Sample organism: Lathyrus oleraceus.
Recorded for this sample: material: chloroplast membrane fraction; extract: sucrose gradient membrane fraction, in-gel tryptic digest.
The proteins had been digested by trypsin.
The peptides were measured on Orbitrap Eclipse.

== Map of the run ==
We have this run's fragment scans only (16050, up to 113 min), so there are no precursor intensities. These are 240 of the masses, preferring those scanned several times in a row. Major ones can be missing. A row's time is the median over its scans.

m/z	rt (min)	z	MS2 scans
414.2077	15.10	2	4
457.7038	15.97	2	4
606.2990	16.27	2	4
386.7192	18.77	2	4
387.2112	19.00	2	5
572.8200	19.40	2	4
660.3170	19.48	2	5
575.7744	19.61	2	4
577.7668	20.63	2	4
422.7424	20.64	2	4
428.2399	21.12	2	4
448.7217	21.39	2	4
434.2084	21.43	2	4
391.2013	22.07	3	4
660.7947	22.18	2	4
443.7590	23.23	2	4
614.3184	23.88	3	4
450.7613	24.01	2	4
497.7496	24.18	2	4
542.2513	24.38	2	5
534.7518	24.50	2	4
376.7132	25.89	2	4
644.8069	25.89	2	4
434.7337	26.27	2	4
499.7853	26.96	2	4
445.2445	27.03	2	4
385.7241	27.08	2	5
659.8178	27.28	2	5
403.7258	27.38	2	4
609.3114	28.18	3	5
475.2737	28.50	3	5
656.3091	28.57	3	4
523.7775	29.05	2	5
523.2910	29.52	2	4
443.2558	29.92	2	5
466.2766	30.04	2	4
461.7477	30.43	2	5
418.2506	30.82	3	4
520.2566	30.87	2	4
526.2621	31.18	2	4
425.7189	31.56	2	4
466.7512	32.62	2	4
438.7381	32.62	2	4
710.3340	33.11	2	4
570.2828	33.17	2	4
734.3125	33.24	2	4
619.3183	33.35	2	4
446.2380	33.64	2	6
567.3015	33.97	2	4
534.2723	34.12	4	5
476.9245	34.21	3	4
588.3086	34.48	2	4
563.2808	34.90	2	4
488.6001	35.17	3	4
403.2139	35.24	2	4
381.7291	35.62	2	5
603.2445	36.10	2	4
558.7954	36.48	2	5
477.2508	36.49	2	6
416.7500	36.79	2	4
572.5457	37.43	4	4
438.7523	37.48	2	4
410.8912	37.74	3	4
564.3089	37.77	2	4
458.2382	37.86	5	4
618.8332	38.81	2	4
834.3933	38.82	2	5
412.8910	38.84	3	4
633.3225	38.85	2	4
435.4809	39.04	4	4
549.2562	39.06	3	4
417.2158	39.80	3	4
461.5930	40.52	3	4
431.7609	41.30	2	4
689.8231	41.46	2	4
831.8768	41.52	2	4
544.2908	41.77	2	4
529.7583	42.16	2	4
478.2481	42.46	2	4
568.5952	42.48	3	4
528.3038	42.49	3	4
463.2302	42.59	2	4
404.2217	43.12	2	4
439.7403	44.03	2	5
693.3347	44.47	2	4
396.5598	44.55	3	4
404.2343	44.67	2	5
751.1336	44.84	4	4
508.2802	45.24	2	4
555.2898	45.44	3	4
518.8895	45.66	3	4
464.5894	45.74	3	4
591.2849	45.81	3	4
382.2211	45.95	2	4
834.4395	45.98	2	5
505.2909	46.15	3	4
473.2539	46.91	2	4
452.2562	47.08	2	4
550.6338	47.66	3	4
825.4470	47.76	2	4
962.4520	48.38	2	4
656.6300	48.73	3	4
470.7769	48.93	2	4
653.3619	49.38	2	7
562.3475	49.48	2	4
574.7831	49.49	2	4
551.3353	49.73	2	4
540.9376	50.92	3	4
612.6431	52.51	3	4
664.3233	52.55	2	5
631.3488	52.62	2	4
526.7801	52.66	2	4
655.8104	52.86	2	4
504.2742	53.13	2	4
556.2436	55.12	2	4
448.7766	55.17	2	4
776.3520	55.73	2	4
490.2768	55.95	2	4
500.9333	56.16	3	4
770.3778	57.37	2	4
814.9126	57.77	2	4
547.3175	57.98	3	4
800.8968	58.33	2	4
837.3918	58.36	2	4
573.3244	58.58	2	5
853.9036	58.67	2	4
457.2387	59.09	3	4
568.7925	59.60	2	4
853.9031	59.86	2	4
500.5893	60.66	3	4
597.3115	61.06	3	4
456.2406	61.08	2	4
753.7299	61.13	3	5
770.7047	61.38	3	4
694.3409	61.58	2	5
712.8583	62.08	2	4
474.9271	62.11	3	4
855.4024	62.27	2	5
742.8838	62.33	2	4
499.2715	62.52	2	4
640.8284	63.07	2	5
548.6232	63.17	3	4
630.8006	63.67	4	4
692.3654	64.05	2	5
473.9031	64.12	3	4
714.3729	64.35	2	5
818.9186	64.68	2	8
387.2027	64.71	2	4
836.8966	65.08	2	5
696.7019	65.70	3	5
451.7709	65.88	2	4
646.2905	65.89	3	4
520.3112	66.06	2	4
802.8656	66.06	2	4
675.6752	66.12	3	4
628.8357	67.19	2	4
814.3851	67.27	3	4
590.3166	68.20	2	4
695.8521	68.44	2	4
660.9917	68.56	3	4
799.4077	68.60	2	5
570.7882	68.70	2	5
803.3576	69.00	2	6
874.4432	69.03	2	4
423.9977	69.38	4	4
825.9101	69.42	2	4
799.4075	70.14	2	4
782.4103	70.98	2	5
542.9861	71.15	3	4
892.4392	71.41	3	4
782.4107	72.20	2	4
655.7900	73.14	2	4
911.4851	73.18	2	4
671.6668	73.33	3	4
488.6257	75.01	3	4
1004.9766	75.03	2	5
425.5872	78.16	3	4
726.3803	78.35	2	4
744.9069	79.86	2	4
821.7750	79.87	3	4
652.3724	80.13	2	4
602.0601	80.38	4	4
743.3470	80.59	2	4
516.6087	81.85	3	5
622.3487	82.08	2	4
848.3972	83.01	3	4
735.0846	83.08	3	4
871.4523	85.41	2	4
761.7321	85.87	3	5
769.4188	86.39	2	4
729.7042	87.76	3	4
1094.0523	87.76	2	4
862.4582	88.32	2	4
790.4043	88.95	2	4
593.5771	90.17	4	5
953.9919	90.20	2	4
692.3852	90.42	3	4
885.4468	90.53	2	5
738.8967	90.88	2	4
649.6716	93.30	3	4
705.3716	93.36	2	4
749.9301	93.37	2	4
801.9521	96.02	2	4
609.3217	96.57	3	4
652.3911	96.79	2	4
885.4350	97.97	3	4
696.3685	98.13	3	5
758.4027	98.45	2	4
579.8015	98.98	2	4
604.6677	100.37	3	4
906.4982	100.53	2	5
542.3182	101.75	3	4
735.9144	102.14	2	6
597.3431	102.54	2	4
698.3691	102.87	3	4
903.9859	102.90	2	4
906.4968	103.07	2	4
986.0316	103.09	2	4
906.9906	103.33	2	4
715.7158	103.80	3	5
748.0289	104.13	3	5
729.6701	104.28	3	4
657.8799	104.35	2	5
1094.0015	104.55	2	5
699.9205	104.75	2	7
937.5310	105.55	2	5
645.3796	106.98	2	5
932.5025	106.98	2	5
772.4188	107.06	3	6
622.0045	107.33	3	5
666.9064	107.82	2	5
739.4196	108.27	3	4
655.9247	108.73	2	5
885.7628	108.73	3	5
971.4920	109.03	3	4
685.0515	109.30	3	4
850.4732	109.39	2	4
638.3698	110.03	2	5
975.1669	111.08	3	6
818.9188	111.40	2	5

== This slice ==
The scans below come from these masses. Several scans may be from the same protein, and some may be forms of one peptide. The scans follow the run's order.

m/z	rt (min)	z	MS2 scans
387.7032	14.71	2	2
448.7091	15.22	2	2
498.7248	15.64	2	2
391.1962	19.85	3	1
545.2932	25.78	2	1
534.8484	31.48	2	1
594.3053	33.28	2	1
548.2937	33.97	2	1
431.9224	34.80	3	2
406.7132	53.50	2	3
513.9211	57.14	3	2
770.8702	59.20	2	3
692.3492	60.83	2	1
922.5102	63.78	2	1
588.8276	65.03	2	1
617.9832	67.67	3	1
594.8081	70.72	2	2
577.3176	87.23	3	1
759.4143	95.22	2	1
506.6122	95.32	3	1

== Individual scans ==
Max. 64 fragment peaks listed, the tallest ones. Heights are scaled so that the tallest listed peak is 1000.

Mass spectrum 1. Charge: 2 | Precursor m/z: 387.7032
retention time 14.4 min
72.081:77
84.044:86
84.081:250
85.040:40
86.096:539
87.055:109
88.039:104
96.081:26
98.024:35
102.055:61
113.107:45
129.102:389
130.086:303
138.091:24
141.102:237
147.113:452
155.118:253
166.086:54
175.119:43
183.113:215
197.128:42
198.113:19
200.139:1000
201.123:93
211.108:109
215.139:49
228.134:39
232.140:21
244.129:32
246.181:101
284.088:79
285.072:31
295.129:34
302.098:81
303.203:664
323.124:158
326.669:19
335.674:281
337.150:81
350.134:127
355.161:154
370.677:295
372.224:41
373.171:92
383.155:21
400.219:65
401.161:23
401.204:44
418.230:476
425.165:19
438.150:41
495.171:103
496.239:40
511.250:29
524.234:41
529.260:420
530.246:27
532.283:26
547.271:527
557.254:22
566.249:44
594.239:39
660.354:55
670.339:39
Assignments: y1 at 147.113, y2 at 246.181, y3 at 303.203, y4 at 418.230, y5 at 547.271, y6 at 660.354, b2 at 228.134, y1-H2O at 129.102, y1-NH3 at 130.086, y4-H2O at 400.219, y4-NH3 at 401.204, y5-H2O at 529.260, y5-NH3 at 530.246, b2-NH3 at 211.108, a1 at 87.055, a2 at 200.139, int. EN(+0.98)G-H2O at 284.088, int. EN(+0.98)G at 302.098, V immonium at 72.081, E-H2O immonium at 84.044, K-NH3 immonium at 84.081, L/I immonium at 86.096, E immonium at 102.055
Matches:
- NIEN(+0.98)GVK 99%
Protein: SAM domain-containing protein (KIW84_052208, A0A9D4WM32)

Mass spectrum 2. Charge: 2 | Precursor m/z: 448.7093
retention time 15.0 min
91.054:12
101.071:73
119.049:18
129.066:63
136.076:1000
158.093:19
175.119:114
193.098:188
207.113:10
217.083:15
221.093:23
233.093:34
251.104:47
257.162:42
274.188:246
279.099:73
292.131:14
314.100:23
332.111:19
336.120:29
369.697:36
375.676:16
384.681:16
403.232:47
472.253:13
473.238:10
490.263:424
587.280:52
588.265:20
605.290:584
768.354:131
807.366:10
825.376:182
Assignments: y1 at 175.119, y2 at 274.188, y3 at 403.232, y4 at 490.263, y5 at 605.290, y6 at 768.354, y6(2+) at 384.681, y7 at 825.376, b2 at 129.066, b3 at 292.131, y1-NH3 at 158.093, y2-NH3 at 257.162, y4-H2O at 472.253, y4-NH3 at 473.238, y5-H2O at 587.280, y5-NH3 at 588.265, y6-H2O(2+) at 375.676, y7-H2O at 807.366, a2 at 101.071, int. GY-CO at 193.098, int. SE at 217.083, int. GY at 221.093, int. YD-CO at 251.104, int. YD at 279.099, int. DSE-H2O at 314.100, int. DSE at 332.111, int. GYD at 336.120, Y immonium at 136.076
Matches:
- AGYDSEVR 99%
Protein: Outer envelope pore protein 37, chloroplastic (OEP37, Q4LDF9)

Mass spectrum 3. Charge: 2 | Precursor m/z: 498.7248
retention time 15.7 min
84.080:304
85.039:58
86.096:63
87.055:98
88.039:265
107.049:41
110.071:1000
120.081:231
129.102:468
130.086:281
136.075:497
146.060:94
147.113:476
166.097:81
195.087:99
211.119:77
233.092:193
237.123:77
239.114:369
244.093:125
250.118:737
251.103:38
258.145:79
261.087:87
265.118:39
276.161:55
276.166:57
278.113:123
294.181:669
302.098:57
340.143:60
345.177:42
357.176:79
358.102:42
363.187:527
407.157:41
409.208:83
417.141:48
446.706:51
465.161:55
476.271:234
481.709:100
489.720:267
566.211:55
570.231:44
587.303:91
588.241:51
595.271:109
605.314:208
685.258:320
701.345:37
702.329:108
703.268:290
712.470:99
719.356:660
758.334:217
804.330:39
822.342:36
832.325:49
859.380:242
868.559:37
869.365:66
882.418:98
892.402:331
Assignments: y1 at 147.113, y2 at 294.181, y3 at 409.208, y5 at 595.271, y6 at 758.334, y7 at 859.380, b2 at 239.114, b5 at 588.241, b6 at 703.268, y1-H2O at 129.102, y1-NH3 at 130.086, b5-H2O at 570.231, b6-H2O at 685.258, b7-H2O at 832.325, a2 at 211.119, parent-H2O(2+) at 489.720, int. TY-CO at 237.123, int. TY at 265.118, int. GED at 302.098, int. YGED at 465.161, K-NH3 immonium at 84.080, D immonium at 88.039, H immonium at 110.071, F immonium at 120.081, Y immonium at 136.075
Matches:
- HTYGEDFK 99%
Protein: Outer envelope pore protein 37, chloroplastic (OEP37, Q4LDF9)

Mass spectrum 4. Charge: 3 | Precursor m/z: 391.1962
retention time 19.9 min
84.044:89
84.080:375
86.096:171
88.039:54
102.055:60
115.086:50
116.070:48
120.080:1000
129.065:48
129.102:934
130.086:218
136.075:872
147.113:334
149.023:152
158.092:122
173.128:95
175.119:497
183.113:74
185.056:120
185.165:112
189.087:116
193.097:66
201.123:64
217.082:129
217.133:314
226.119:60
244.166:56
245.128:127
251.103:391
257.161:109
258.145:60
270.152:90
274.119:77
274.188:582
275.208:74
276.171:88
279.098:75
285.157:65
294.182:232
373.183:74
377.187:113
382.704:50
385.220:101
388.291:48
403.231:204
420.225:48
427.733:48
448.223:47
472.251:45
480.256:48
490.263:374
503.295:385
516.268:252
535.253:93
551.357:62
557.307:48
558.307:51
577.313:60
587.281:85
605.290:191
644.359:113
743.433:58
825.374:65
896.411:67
Relative to scan 2, the neutral mass is about 275.16 Da heavier. Recurring here: that scan's y1, y2, y3, y4, y5 and y7.
Assignments: y1 at 175.119, y2 at 274.188, y3 at 403.231, y4 at 490.263, y5 at 605.290, y7 at 825.374, y8 at 896.411, b2 at 276.171, y1-NH3 at 158.092, y2-NH3 at 257.161, y3-H2O at 385.220, y4-H2O at 472.251, y5-H2O at 587.281, int. AG at 129.065, int. SE-CO at 189.087, int. SE at 217.082, int. YD-CO at 251.103, int. YD at 279.098, int. KAGY at 420.225, E-H2O immonium at 84.044, K-NH3 immonium at 84.080, D immonium at 88.039, E immonium at 102.055, F immonium at 120.080, Y immonium at 136.075
Matches:
- FKAGYDSEVR 99%
Protein: Outer envelope pore protein 37, chloroplastic (OEP37, Q4LDF9)

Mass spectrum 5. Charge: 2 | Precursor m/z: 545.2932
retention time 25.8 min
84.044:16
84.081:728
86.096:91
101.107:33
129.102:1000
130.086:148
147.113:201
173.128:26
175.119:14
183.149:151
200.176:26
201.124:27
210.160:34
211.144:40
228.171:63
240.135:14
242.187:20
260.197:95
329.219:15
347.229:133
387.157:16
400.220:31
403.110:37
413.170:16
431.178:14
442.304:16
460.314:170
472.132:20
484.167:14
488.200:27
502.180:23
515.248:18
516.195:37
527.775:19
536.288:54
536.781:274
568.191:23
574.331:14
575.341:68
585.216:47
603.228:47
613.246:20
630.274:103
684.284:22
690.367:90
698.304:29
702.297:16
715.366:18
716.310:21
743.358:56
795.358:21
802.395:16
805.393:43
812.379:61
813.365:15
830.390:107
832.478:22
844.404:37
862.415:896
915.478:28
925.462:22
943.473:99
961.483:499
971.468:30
Assignments: y1 at 147.113, y2 at 260.197, y3 at 347.229, y4 at 460.314, y5 at 575.341, y6 at 690.367, y7 at 805.393, y8 at 862.415, y9 at 961.483, b2 at 228.171, b4 at 400.220, b5 at 515.248, b6 at 630.274, b7 at 743.358, b8 at 830.390, b9 at 943.473, y1-H2O at 129.102, y1-NH3 at 130.086, y2-H2O at 242.187, y3-H2O at 329.219, y4-H2O at 442.304, y8-H2O at 844.404, b2-H2O at 210.160, b2-NH3 at 211.144, b6-NH3 at 613.246, b8-H2O at 812.379, b8-NH3 at 813.365, b9-H2O at 925.462, a1 at 101.107, a2 at 200.176, a7 at 715.366, a8 at 802.395, a9 at 915.478, parent-H2O(2+) at 536.288, parent-NH3(2+) at 536.781, int. LS-CO at 173.128, int. LS at 201.124, int. GDDD at 403.110, int. DDLS at 431.178, K-NH3 immonium at 84.081, L/I immonium at 86.096
Matches:
- KVGDDDLSLK 99%
Protein: NAD(P)-binding domain-containing protein (KIW84_041239, A0A9D4X7J3)

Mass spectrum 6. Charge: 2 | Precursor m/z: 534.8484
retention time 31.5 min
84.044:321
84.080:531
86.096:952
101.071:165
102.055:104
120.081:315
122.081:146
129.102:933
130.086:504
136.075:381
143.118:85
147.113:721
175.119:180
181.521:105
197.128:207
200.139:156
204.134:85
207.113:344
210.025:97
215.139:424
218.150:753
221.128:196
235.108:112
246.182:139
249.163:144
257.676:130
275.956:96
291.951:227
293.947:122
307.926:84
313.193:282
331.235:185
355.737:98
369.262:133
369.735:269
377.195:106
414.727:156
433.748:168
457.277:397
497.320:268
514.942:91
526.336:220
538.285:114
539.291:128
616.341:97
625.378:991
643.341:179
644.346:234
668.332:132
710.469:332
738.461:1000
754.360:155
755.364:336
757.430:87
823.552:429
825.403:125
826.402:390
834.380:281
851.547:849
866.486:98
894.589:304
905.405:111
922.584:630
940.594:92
Assignments: y1 at 147.113, y2 at 218.150, y3 at 331.235, b3 at 369.262, b4 at 497.320, b4(2+) at 249.163, b5 at 625.378, b5(2+) at 313.193, b6 at 738.461, b6(2+) at 369.735, b7 at 851.547, b8 at 922.584, y1-H2O at 129.102, y1-NH3 at 130.086, y2-H2O at 200.139, a6 at 710.469, a7 at 823.552, a8 at 894.589, parent-NH3(2+) at 526.336, Q-NH3 immonium at 84.044, K-NH3 immonium at 84.080, L/I immonium at 86.096, Q immonium at 101.071
Matches:
- RIVQQLLAK 99%
Protein: NAD(P)-binding domain-containing protein (KIW84_041239, A0A9D4X7J3)

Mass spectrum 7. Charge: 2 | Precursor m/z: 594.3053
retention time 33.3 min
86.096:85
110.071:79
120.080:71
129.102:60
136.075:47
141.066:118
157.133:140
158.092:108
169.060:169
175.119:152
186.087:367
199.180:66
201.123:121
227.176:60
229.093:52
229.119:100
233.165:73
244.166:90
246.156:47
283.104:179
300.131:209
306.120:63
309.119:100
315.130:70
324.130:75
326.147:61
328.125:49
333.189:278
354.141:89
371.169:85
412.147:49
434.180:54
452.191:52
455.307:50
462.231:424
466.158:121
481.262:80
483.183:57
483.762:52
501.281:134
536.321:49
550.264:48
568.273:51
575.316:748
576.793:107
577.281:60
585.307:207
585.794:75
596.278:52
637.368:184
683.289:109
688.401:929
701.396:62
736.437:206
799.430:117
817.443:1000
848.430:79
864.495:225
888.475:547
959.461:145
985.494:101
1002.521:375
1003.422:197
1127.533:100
Assignments: y1 at 175.119, y2 at 246.156, y3 at 333.189, y4 at 462.231, y5 at 575.316, y6 at 688.401, y7 at 817.443, y8 at 888.475, y9 at 1002.521, b2 at 186.087, b3 at 300.131, b4 at 371.169, y7-H2O at 799.430, y9-NH3 at 985.494, b2-NH3 at 169.060, b3-NH3 at 283.104, b4-NH3 at 354.141, b5-NH3 at 483.183, a2 at 158.092, parent-NH3(2+) at 585.794, int. LL-CO at 199.180, int. LL at 227.176, int. NN at 229.093, int. NAE at 315.130, L/I immonium at 86.096
Matches:
- ANNAELLESAR 99%
Protein: ABC transporter B family member 29, chloroplastic (KIW84_062233, A0A9D4W4J0)
Probably mixed in: EGHQVTLFTR (2+), giving b3 at 324.130, b4 at 452.191, y4 at 536.321, y5 at 637.368, y6 at 736.437, y7 at 864.495

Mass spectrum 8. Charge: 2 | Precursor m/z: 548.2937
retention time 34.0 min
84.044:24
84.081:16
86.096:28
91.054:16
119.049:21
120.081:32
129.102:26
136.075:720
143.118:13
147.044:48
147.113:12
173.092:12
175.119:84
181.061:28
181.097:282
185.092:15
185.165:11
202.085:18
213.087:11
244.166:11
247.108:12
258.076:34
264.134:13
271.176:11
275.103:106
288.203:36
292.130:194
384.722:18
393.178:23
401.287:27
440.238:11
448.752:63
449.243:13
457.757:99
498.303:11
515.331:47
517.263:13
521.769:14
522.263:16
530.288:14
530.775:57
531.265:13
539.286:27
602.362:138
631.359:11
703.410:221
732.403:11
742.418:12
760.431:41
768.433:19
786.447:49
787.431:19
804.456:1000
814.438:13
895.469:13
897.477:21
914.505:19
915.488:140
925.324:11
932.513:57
Assignments: y1 at 175.119, y2 at 288.203, y3 at 401.287, y4 at 515.331, y5 at 602.362, y6 at 703.410, y7 at 804.456, y8 at 932.513, b2 at 292.130, b3 at 393.178, y2-NH3 at 271.176, y4-NH3 at 498.303, y7-H2O at 786.447, y7-NH3 at 787.431, y8-H2O at 914.505, y8-NH3 at 915.488, y8-H2O(2+) at 457.757, b2-NH3 at 275.103, a2 at 264.134, parent-H2O(2+) at 539.286, Q-NH3 immonium at 84.044, L/I immonium at 86.096, Y immonium at 136.075
Matches:
- YQTTSNLLR 99%
Protein: Protein translocase subunit SecA (KIW84_052581, A0A9D5AFF7)

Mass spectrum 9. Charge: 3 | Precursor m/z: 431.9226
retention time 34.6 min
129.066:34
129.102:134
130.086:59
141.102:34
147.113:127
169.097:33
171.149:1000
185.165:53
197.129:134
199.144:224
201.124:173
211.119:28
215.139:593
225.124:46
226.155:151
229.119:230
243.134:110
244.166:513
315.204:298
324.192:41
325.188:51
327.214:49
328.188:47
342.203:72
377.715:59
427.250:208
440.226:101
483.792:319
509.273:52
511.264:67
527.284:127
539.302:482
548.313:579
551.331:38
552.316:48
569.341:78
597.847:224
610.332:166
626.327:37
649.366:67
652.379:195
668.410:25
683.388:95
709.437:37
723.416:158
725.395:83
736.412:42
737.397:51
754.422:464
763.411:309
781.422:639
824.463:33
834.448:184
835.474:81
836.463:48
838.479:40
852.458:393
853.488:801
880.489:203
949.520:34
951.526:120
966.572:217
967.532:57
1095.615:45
Assignments: y1 at 147.113, y2 at 244.166, y3 at 315.204, y5 at 527.284, y6 at 683.388, y7 at 754.422, y7(2+) at 377.715, y8 at 853.488, y8(2+) at 427.250, y9 at 966.572, y9(2+) at 483.792, y10 at 1095.615, y10(2+) at 548.313, y11(2+) at 597.847, b2 at 199.144, b3 at 328.188, y1-H2O at 129.102, y1-NH3 at 130.086, y2-H2O at 226.155, y5-H2O at 509.273, y7-H2O at 736.412, y7-NH3 at 737.397, y8-H2O at 835.474, y8-NH3 at 836.463, y10-H2O(2+) at 539.302, a2 at 171.149, int. AP-CO at 141.102, int. AP at 169.097, int. VE-CO at 201.124, int. EI-CO at 215.139, int. EI-H2O at 225.124, int. VE at 229.119, int. EI at 243.134, int. VEI-H2O at 324.192, int. VAR at 327.214, int. VEI at 342.203, int. ARPD at 440.226
Matches:
- VVEIVARPDAPK 99%
Protein: NAD(P)-binding domain-containing protein (KIW84_041239, A0A9D4X7J3)

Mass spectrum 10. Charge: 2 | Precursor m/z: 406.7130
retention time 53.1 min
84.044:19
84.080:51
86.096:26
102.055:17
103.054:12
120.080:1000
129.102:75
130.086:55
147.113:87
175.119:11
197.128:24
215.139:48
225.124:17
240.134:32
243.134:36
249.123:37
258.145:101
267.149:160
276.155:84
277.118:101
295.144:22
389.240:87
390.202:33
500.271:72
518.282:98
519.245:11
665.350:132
Assignments: no ion series assigned
Matches: not identified

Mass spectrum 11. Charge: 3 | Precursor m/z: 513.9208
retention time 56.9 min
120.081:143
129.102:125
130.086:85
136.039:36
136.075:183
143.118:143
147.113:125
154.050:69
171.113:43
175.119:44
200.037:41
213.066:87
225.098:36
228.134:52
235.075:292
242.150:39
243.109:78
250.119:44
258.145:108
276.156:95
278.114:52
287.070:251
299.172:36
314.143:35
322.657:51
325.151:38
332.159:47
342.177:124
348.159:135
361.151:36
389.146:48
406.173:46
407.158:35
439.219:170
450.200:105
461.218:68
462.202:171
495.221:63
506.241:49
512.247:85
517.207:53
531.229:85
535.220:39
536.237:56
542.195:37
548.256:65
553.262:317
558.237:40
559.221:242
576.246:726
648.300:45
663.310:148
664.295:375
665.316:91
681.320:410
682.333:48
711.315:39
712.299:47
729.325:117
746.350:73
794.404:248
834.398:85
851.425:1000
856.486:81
Assignments: y1 at 147.113, y2 at 276.156, y3 at 439.219, y4 at 553.262, y5 at 681.320, y6 at 794.404, y7 at 851.425, b2 at 235.075, b3 at 348.159, b4 at 462.202, b5 at 576.246, b7 at 746.350, y1-H2O at 129.102, y1-NH3 at 130.086, y2-H2O at 258.145, y4-NH3 at 536.237, y5-H2O at 663.310, y5-NH3 at 664.295, y5-H2O(2+) at 332.159, y7-NH3 at 834.398, b5-CH4SO at 512.247, b5-H2O at 558.237, b5-NH3 at 559.221, b7-NH3 at 729.325, int. LG-CO at 143.118, int. LG at 171.113, int. LN at 228.134, int. LQ at 242.150, int. QN at 243.109, int. NY-CO at 250.119, int. NY at 278.114, int. GLQ at 299.172, int. LNN at 342.177, int. NYE-H2O at 389.146, int. QNY at 406.173, int. NYE at 407.158, Y immonium at 136.075
Matches:
- SM(+15.99)LNNLGLQNYEK 99%
Protein: SAM domain-containing protein (KIW84_052208, A0A9D4WM32)

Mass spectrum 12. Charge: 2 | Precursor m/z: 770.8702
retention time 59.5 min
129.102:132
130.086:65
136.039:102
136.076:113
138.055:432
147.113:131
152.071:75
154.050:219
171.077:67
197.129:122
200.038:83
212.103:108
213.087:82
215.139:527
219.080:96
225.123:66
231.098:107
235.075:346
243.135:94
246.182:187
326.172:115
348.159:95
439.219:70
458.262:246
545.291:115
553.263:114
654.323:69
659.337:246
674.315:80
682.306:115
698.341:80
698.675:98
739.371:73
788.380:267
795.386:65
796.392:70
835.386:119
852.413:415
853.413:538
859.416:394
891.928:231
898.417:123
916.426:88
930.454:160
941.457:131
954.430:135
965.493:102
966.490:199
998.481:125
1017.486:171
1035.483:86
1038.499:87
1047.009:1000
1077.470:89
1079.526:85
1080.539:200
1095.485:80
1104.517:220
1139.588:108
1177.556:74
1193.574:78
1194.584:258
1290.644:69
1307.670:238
Relative to scan 11, this peptide measures about 0.99 Da heavier. Recurring here: that scan's b2, b3, y1, y3 and y4. Shifted by that mass: scan 11's y5 to 682.306, y6 to 795.386, y7 to 852.413.
Assignments: y1 at 147.113, y3 at 439.219, y4 at 553.263, y5 at 682.306, y6 at 795.386, y7 at 852.413, y8 at 965.493, y10 at 1193.574, b2 at 235.075, b3 at 348.159, y1-H2O at 129.102, y1-NH3 at 130.086, y7-NH3 at 835.386, b2-CH4SO at 171.077, Y immonium at 136.076
Matches:
- SM(+15.99)LNNLGLQ(+0.98)NYEK 95%
- SM(+15.99)LNNLGLQN(+0.98)YEK 5%
The fragments leave the site open.
Protein: SAM domain-containing protein (KIW84_052208, A0A9D4WM32)

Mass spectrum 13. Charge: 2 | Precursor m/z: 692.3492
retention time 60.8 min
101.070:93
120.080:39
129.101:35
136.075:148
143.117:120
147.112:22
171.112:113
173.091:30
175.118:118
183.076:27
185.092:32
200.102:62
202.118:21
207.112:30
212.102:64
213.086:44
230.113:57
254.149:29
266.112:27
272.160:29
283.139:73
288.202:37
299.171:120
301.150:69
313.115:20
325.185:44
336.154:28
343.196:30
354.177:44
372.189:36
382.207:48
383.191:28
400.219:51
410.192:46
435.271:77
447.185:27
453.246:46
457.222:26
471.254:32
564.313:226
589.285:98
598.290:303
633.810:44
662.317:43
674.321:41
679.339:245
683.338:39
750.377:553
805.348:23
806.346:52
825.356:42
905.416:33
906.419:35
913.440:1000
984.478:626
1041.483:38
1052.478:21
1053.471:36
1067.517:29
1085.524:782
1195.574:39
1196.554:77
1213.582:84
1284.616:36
Assignments: y1 at 175.118, y2 at 288.202, y3 at 435.271, y4 at 564.313, y5 at 679.339, y6 at 750.377, y7 at 913.440, y7(2+) at 457.222, y8 at 984.478, y9 at 1085.524, y10 at 1213.582, y11 at 1284.616, b2 at 171.112, b3 at 299.171, b4 at 400.219, b5 at 471.254, y5-NH3 at 662.317, y9-H2O at 1067.517, y10-H2O at 1195.574, y10-NH3 at 1196.554, y10-H2O(2+) at 598.290, y11-H2O(2+) at 633.810, b4-H2O at 382.207, b4-NH3 at 383.191, b5-H2O at 453.246, a2 at 143.117, parent-H2O(2+) at 683.338, int. TA at 173.091, int. AQ at 200.102, int. QT-CO at 202.118, int. QT-H2O at 212.102, int. QT at 230.113, int. AQT-H2O at 283.139, int. AQT at 301.150, int. TAY at 336.154, int. AQTA at 372.189, Q immonium at 101.070, F immonium at 120.080, Y immonium at 136.075
Matches:
- VAQTAYADEFIR 99%
Protein: ABC transporter B family member 29, chloroplastic (KIW84_062233, A0A9D4W4J0)

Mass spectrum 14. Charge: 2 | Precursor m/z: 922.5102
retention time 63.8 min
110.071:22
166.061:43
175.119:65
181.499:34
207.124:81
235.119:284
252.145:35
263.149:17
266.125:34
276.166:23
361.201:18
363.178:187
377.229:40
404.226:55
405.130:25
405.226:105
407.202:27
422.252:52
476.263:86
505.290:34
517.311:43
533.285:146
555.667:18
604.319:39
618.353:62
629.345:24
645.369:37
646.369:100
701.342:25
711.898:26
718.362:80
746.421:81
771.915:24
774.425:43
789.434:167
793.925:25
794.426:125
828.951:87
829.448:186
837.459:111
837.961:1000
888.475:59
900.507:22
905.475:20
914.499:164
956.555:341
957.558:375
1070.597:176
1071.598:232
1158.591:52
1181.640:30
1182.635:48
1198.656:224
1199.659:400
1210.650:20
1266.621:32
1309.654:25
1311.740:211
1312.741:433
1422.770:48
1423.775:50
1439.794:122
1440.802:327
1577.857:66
Assignments: y1 at 175.119, y2 at 276.166, y3 at 404.226, y4 at 517.311, y5 at 645.369, y6 at 746.421, y8 at 956.555, y9 at 1070.597, y10 at 1198.656, y11 at 1311.740, y12 at 1439.794, y14(2+) at 837.459, b4 at 405.226, b5 at 533.285, b6 at 646.369, b7 at 774.425, b8 at 888.475, b11 at 1199.659, b13 at 1440.802, y14-NH3(2+) at 828.951, b6-NH3 at 629.345, b11-H2O at 1181.640, b11-NH3 at 1182.635, b13-NH3 at 1423.775, b13-H2O(2+) at 711.898, a4 at 377.229, a5 at 505.290, int. PH-CO at 207.124, int. PH at 235.119, int. HQ at 266.125, int. PHQ at 363.178, int. LPHQ at 476.263, int. PHQIQ at 604.319, int. PHQIQN at 718.362, H immonium at 110.071, y8 iso1 at 957.558, y9 iso1 at 1071.598
Matches:
- GLPHQIQNPITQIQTR 99%
Protein: SAM domain-containing protein (KIW84_052208, A0A9D4WM32)

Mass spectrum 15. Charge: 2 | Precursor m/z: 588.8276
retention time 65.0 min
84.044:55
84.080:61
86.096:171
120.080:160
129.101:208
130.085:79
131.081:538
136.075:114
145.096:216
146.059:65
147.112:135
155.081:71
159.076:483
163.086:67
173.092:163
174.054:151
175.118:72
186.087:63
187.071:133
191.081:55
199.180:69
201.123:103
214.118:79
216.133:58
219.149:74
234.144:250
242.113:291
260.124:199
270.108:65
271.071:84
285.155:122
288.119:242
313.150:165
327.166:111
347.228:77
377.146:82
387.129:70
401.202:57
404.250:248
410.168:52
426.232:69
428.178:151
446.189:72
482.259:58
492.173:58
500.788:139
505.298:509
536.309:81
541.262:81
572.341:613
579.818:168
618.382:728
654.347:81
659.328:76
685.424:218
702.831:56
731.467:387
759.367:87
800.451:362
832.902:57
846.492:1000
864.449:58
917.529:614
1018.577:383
Assignments: y1 at 147.112, y2 at 234.144, y3 at 347.228, y4 at 404.250, y5 at 505.298, y6 at 618.382, y7 at 731.467, y8 at 846.492, y9 at 917.529, y10 at 1018.577, b2 at 159.076, b3 at 260.124, b5 at 446.189, y1-H2O at 129.101, y1-NH3 at 130.085, y2-H2O at 216.133, y10-H2O(2+) at 500.788, y11-H2O(2+) at 536.309, b3-H2O at 242.113, b4-H2O at 313.150, b5-H2O at 428.178, b6-H2O at 541.262, b7-H2O at 654.347, a2 at 131.081, parent-H2O(2+) at 579.818, int. AT-CO at 145.096, int. AT-H2O at 155.081, int. AT at 173.092, int. AD at 187.071, int. LS at 201.123, int. TAD-H2O at 270.108, int. TAD at 288.119, int. TADI at 401.202, K-NH3 immonium at 84.080, L/I immonium at 86.096
Matches:
- SATADILTGLSK 99%
Protein: Dual specificity protein phosphatase 4 (KIW84_064721, A0A9D5ABG6)

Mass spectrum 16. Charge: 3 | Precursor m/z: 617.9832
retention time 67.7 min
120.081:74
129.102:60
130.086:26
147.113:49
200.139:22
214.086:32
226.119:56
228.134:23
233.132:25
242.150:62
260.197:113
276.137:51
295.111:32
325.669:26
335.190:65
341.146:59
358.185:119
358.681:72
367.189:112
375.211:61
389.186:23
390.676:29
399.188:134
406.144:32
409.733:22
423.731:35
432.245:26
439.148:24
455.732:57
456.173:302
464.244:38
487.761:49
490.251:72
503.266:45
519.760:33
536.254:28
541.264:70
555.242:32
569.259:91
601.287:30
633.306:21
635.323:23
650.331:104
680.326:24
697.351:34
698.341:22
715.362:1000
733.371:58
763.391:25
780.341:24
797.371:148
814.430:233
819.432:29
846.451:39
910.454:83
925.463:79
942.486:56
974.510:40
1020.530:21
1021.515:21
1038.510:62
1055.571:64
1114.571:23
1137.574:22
Assignments: y1 at 147.113, y2 at 260.197, y4 at 490.251, y6 at 715.362, y6(2+) at 358.185, y7 at 814.430, y8 at 942.486, y9 at 1055.571, b2 at 276.137, b3 at 375.211, b4 at 503.266, b5 at 650.331, b5(2+) at 325.669, b6 at 797.371, b6(2+) at 399.188, b7 at 910.454, b7(2+) at 455.732, b8 at 1038.510, b8(2+) at 519.760, b9 at 1137.574, y1-H2O at 129.102, y1-NH3 at 130.086, y5-NH3 at 601.287, y6-H2O at 697.351, y6-NH3 at 698.341, y8-NH3 at 925.463, b5-NH3 at 633.306, b6-CH4SO at 733.371, b6-NH3 at 780.341, b6-NH3(2+) at 390.676, b7-CH4SO at 846.451, b8-CH4SO at 974.510, int. VQ-CO at 200.139, int. PQ at 226.119, int. VQ at 228.134, int. LQ at 242.150, int. FM(+15.99) at 295.111, int. PQD at 341.146, int. M(+15.99)LQ at 389.186, int. PQDD at 456.173, int. QFM(+15.99)L at 536.254, int. PQDDI at 569.259, F immonium at 120.081
Matches:
- M(+15.99)KVQFM(+15.99)LQVPQDDIK 99%
Protein: Outer envelope pore protein 37, chloroplastic (OEP37, Q4LDF9)

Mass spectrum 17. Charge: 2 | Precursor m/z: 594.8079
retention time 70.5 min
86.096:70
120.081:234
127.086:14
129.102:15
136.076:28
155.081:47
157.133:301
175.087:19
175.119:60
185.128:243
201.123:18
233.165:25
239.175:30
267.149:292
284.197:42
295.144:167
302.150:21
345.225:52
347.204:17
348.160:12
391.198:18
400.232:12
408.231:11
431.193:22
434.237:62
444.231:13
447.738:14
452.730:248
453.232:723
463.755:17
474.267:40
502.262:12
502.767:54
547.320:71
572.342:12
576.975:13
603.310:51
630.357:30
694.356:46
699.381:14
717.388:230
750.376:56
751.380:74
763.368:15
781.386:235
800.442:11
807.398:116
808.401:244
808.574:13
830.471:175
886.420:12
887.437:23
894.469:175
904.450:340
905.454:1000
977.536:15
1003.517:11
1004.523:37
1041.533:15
Assignments: y1 at 175.119, y3 at 347.204, y4 at 434.237, y5 at 547.320, y6 at 694.356, y7 at 781.386, y7(2+) at 391.198, y8 at 894.469, y8(2+) at 447.738, y9 at 1041.533, b2 at 295.144, b3 at 408.231, y6-CH4SO at 630.357, y7-CH4SO at 717.388, y8-CH4SO at 830.471, y9-CH4SO at 977.536, a2 at 267.149, int. ISM(+15.99) at 348.160, L/I immonium at 86.096, F immonium at 120.081
Matches:
- FFISM(+15.99)LSATR 99%
Protein: Protein translocase subunit SecA (KIW84_052581, A0A9D5AFF7)
Probably mixed in: ALVPGFEEGIR (2+), giving b2 at 185.128, b3 at 284.197, y3 at 345.225, y4 at 474.267, y5 at 603.310, y6 at 750.376, y7 at 807.398, y8 at 904.450, y9 at 1003.517

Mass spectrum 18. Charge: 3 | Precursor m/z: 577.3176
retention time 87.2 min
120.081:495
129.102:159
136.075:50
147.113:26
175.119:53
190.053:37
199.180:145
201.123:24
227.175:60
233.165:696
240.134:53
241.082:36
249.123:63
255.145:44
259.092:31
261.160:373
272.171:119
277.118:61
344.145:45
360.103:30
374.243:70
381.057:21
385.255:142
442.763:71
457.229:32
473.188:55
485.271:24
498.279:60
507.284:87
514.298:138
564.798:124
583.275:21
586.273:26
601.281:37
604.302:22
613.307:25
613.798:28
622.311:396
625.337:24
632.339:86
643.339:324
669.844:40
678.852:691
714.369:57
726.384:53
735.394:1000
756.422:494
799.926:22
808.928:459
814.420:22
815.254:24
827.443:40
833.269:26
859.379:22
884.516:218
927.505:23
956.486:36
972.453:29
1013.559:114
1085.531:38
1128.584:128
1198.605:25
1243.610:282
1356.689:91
Assignments: y1 at 175.119, y2 at 272.171, y3 at 385.255, y4 at 514.298, y5 at 643.339, y6 at 756.422, y7 at 884.516, y7(2+) at 442.763, y8 at 1013.559, y8(2+) at 507.284, y9 at 1128.584, y9(2+) at 564.798, y10 at 1243.610, y10(2+) at 622.311, y11 at 1356.689, y11(2+) at 678.852, y12(2+) at 735.394, y13(2+) at 808.928, b2 at 261.160, b3 at 374.243, y2-NH3 at 255.145, y8-H2O(2+) at 498.279, y10-H2O(2+) at 613.307, y10-NH3(2+) at 613.798, y11-H2O(2+) at 669.844, y12-H2O(2+) at 726.384, y13-H2O(2+) at 799.926, a2 at 233.165, int. LL-CO at 199.180, int. LL at 227.175, int. EE-H2O at 241.082, int. EE at 259.092, int. LDD at 344.145, int. DDE at 360.103, int. LLDD at 457.229, int. LDDE at 473.188, F immonium at 120.081
Matches:
- IFLLDDEKLEELPR 99%
Protein: ABC transporter B family member 29, chloroplastic (KIW84_062233, A0A9D4W4J0)

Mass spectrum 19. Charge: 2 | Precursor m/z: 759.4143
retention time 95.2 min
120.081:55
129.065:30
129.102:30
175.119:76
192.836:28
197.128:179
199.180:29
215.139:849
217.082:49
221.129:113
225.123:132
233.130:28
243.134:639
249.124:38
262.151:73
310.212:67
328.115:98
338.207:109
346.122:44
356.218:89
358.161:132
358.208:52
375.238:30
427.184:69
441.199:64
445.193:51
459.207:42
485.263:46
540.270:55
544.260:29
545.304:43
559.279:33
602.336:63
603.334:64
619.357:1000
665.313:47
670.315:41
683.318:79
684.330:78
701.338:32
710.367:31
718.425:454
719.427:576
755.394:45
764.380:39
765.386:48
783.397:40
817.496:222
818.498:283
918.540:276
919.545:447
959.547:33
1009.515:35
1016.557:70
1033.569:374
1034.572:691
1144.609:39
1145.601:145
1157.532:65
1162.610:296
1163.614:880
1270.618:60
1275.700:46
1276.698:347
Assignments: y1 at 175.119, y2 at 262.151, y3 at 375.238, y5 at 619.357, y6 at 718.425, y7 at 817.496, y8 at 918.540, y9 at 1033.569, y10 at 1162.610, y11 at 1275.700, b2 at 243.134, b3 at 356.218, b4 at 485.263, b6 at 701.338, y3-NH3 at 358.208, y5-NH3 at 602.336, y10-H2O at 1144.609, b2-H2O at 225.123, b3-H2O at 338.207, b6-H2O at 683.318, a2 at 215.139, int. VP at 197.128, int. DT at 217.082, int. EDT-H2O at 328.115, int. EDT at 346.122, int. IED at 358.161, int. EDTV at 445.193, int. IEDT at 459.207, F immonium at 120.081
Matches:
- EIIEDTVVPFLSR 99%
Protein: Protein translocase subunit SecA (KIW84_052581, A0A9D5AFF7)

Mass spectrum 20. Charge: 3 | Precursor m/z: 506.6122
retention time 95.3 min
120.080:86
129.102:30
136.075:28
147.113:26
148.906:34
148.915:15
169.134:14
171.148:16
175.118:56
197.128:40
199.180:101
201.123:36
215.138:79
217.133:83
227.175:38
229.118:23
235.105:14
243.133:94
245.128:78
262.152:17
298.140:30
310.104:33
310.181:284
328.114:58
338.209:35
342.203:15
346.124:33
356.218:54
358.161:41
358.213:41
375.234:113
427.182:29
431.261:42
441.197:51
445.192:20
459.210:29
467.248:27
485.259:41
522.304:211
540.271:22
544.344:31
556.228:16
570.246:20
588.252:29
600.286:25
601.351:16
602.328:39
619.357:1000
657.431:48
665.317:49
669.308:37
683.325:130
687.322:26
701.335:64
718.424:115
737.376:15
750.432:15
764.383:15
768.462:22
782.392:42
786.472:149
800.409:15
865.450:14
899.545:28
The same neutral mass as scan 19, in a different charge state and at about the same time. Recurring here: that scan's b3, b4, b6, y1, y2, y3, y5 and y6.
Assignments: y1 at 175.118, y2 at 262.152, y3 at 375.234, y4 at 522.304, y5 at 619.357, y5(2+) at 310.181, y6 at 718.424, b2 at 243.133, b3 at 356.218, b4 at 485.259, b5 at 600.286, b6 at 701.335, b7 at 800.409, y2-NH3 at 245.128, y3-NH3 at 358.213, y5-H2O at 601.351, y5-NH3 at 602.328, b3-H2O at 338.209, b4-H2O at 467.248, b6-H2O at 683.325, b7-H2O at 782.392, a2 at 215.138, int. VP-CO at 169.134, int. VP at 197.128, int. II-CO at 199.180, int. TV at 201.123, int. II at 227.175, int. EDT-H2O at 328.114, int. EDT at 346.124, int. IED at 358.161, int. EDTV at 445.192, int. IEDT at 459.210, F immonium at 120.080
Matches:
- EIIEDTVVPFLSR 99%
Protein: Protein translocase subunit SecA (KIW84_052581, A0A9D5AFF7)

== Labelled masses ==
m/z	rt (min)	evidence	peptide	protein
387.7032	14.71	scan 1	NIEN(+0.98)GVK	SAM domain-containing protein (A0A9D4WM32)
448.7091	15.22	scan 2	AGYDSEVR	OEP37
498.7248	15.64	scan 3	HTYGEDFK	OEP37
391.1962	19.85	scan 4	FKAGYDSEVR	OEP37
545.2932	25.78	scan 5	KVGDDDLSLK	NAD(P)-binding domain-containing protein (A0A9D4X7J3)
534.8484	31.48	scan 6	RIVQQLLAK	NAD(P)-binding domain-containing protein (A0A9D4X7J3)
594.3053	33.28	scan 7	ANNAELLESAR	ABC transporter B family member 29, chloroplastic (A0A9D4W4J0)
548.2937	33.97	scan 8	YQTTSNLLR	Protein translocase subunit SecA (A0A9D5AFF7)
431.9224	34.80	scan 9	VVEIVARPDAPK	NAD(P)-binding domain-containing protein (A0A9D4X7J3)
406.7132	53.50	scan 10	no label	-
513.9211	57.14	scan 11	SM(+15.99)LNNLGLQNYEK	SAM domain-containing protein (A0A9D4WM32)
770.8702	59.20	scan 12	SM(+15.99)LNNLGLQ(+0.98)NYEK (site uncertain)	SAM domain-containing protein (A0A9D4WM32)
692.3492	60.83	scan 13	VAQTAYADEFIR	ABC transporter B family member 29, chloroplastic (A0A9D4W4J0)
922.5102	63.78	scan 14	GLPHQIQNPITQIQTR	SAM domain-containing protein (A0A9D4WM32)
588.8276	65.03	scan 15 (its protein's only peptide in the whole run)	SATADILTGLSK	Dual specificity protein phosphatase 4 (A0A9D5ABG6) (rests on one peptide)
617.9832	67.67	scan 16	M(+15.99)KVQFM(+15.99)LQVPQDDIK	OEP37
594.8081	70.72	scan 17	FFISM(+15.99)LSATR	Protein translocase subunit SecA (A0A9D5AFF7)
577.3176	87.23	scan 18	IFLLDDEKLEELPR	ABC transporter B family member 29, chloroplastic (A0A9D4W4J0)
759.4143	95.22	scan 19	EIIEDTVVPFLSR	Protein translocase subunit SecA (A0A9D5AFF7)
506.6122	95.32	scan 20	EIIEDTVVPFLSR	Protein translocase subunit SecA (A0A9D5AFF7)

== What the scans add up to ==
- Scans 1, 11, 12 and 14: 3 peptides of SAM domain-containing protein (KIW84_052208, A0A9D4WM32). These scans cover residues 17-32, 35-41 and 204-216 of its 270 residues.
- Scans 2, 3, 4 and 16: 4 peptides of Outer envelope pore protein 37, chloroplastic (OEP37, Q4LDF9). These scans cover residues 262-279 and 301-315 of its 329 residues.
- Scans 5, 6 and 9: 3 peptides of NAD(P)-binding domain-containing protein (KIW84_041239, A0A9D4X7J3). These scans cover residues 47-56, 71-79 and 267-278 of its 291 residues.
- Scans 7, 13 and 18: 3 peptides of ABC transporter B family member 29, chloroplastic (KIW84_062233, A0A9D4W4J0). These scans cover residues 255-265, 491-502 and 586-599 of its 617 residues.
- Scans 8, 17, 19 and 20: 3 peptides of Protein translocase subunit SecA (KIW84_052581, A0A9D5AFF7). These scans cover residues 618-630, 984-992 and 1068-1077 of its 1099 residues.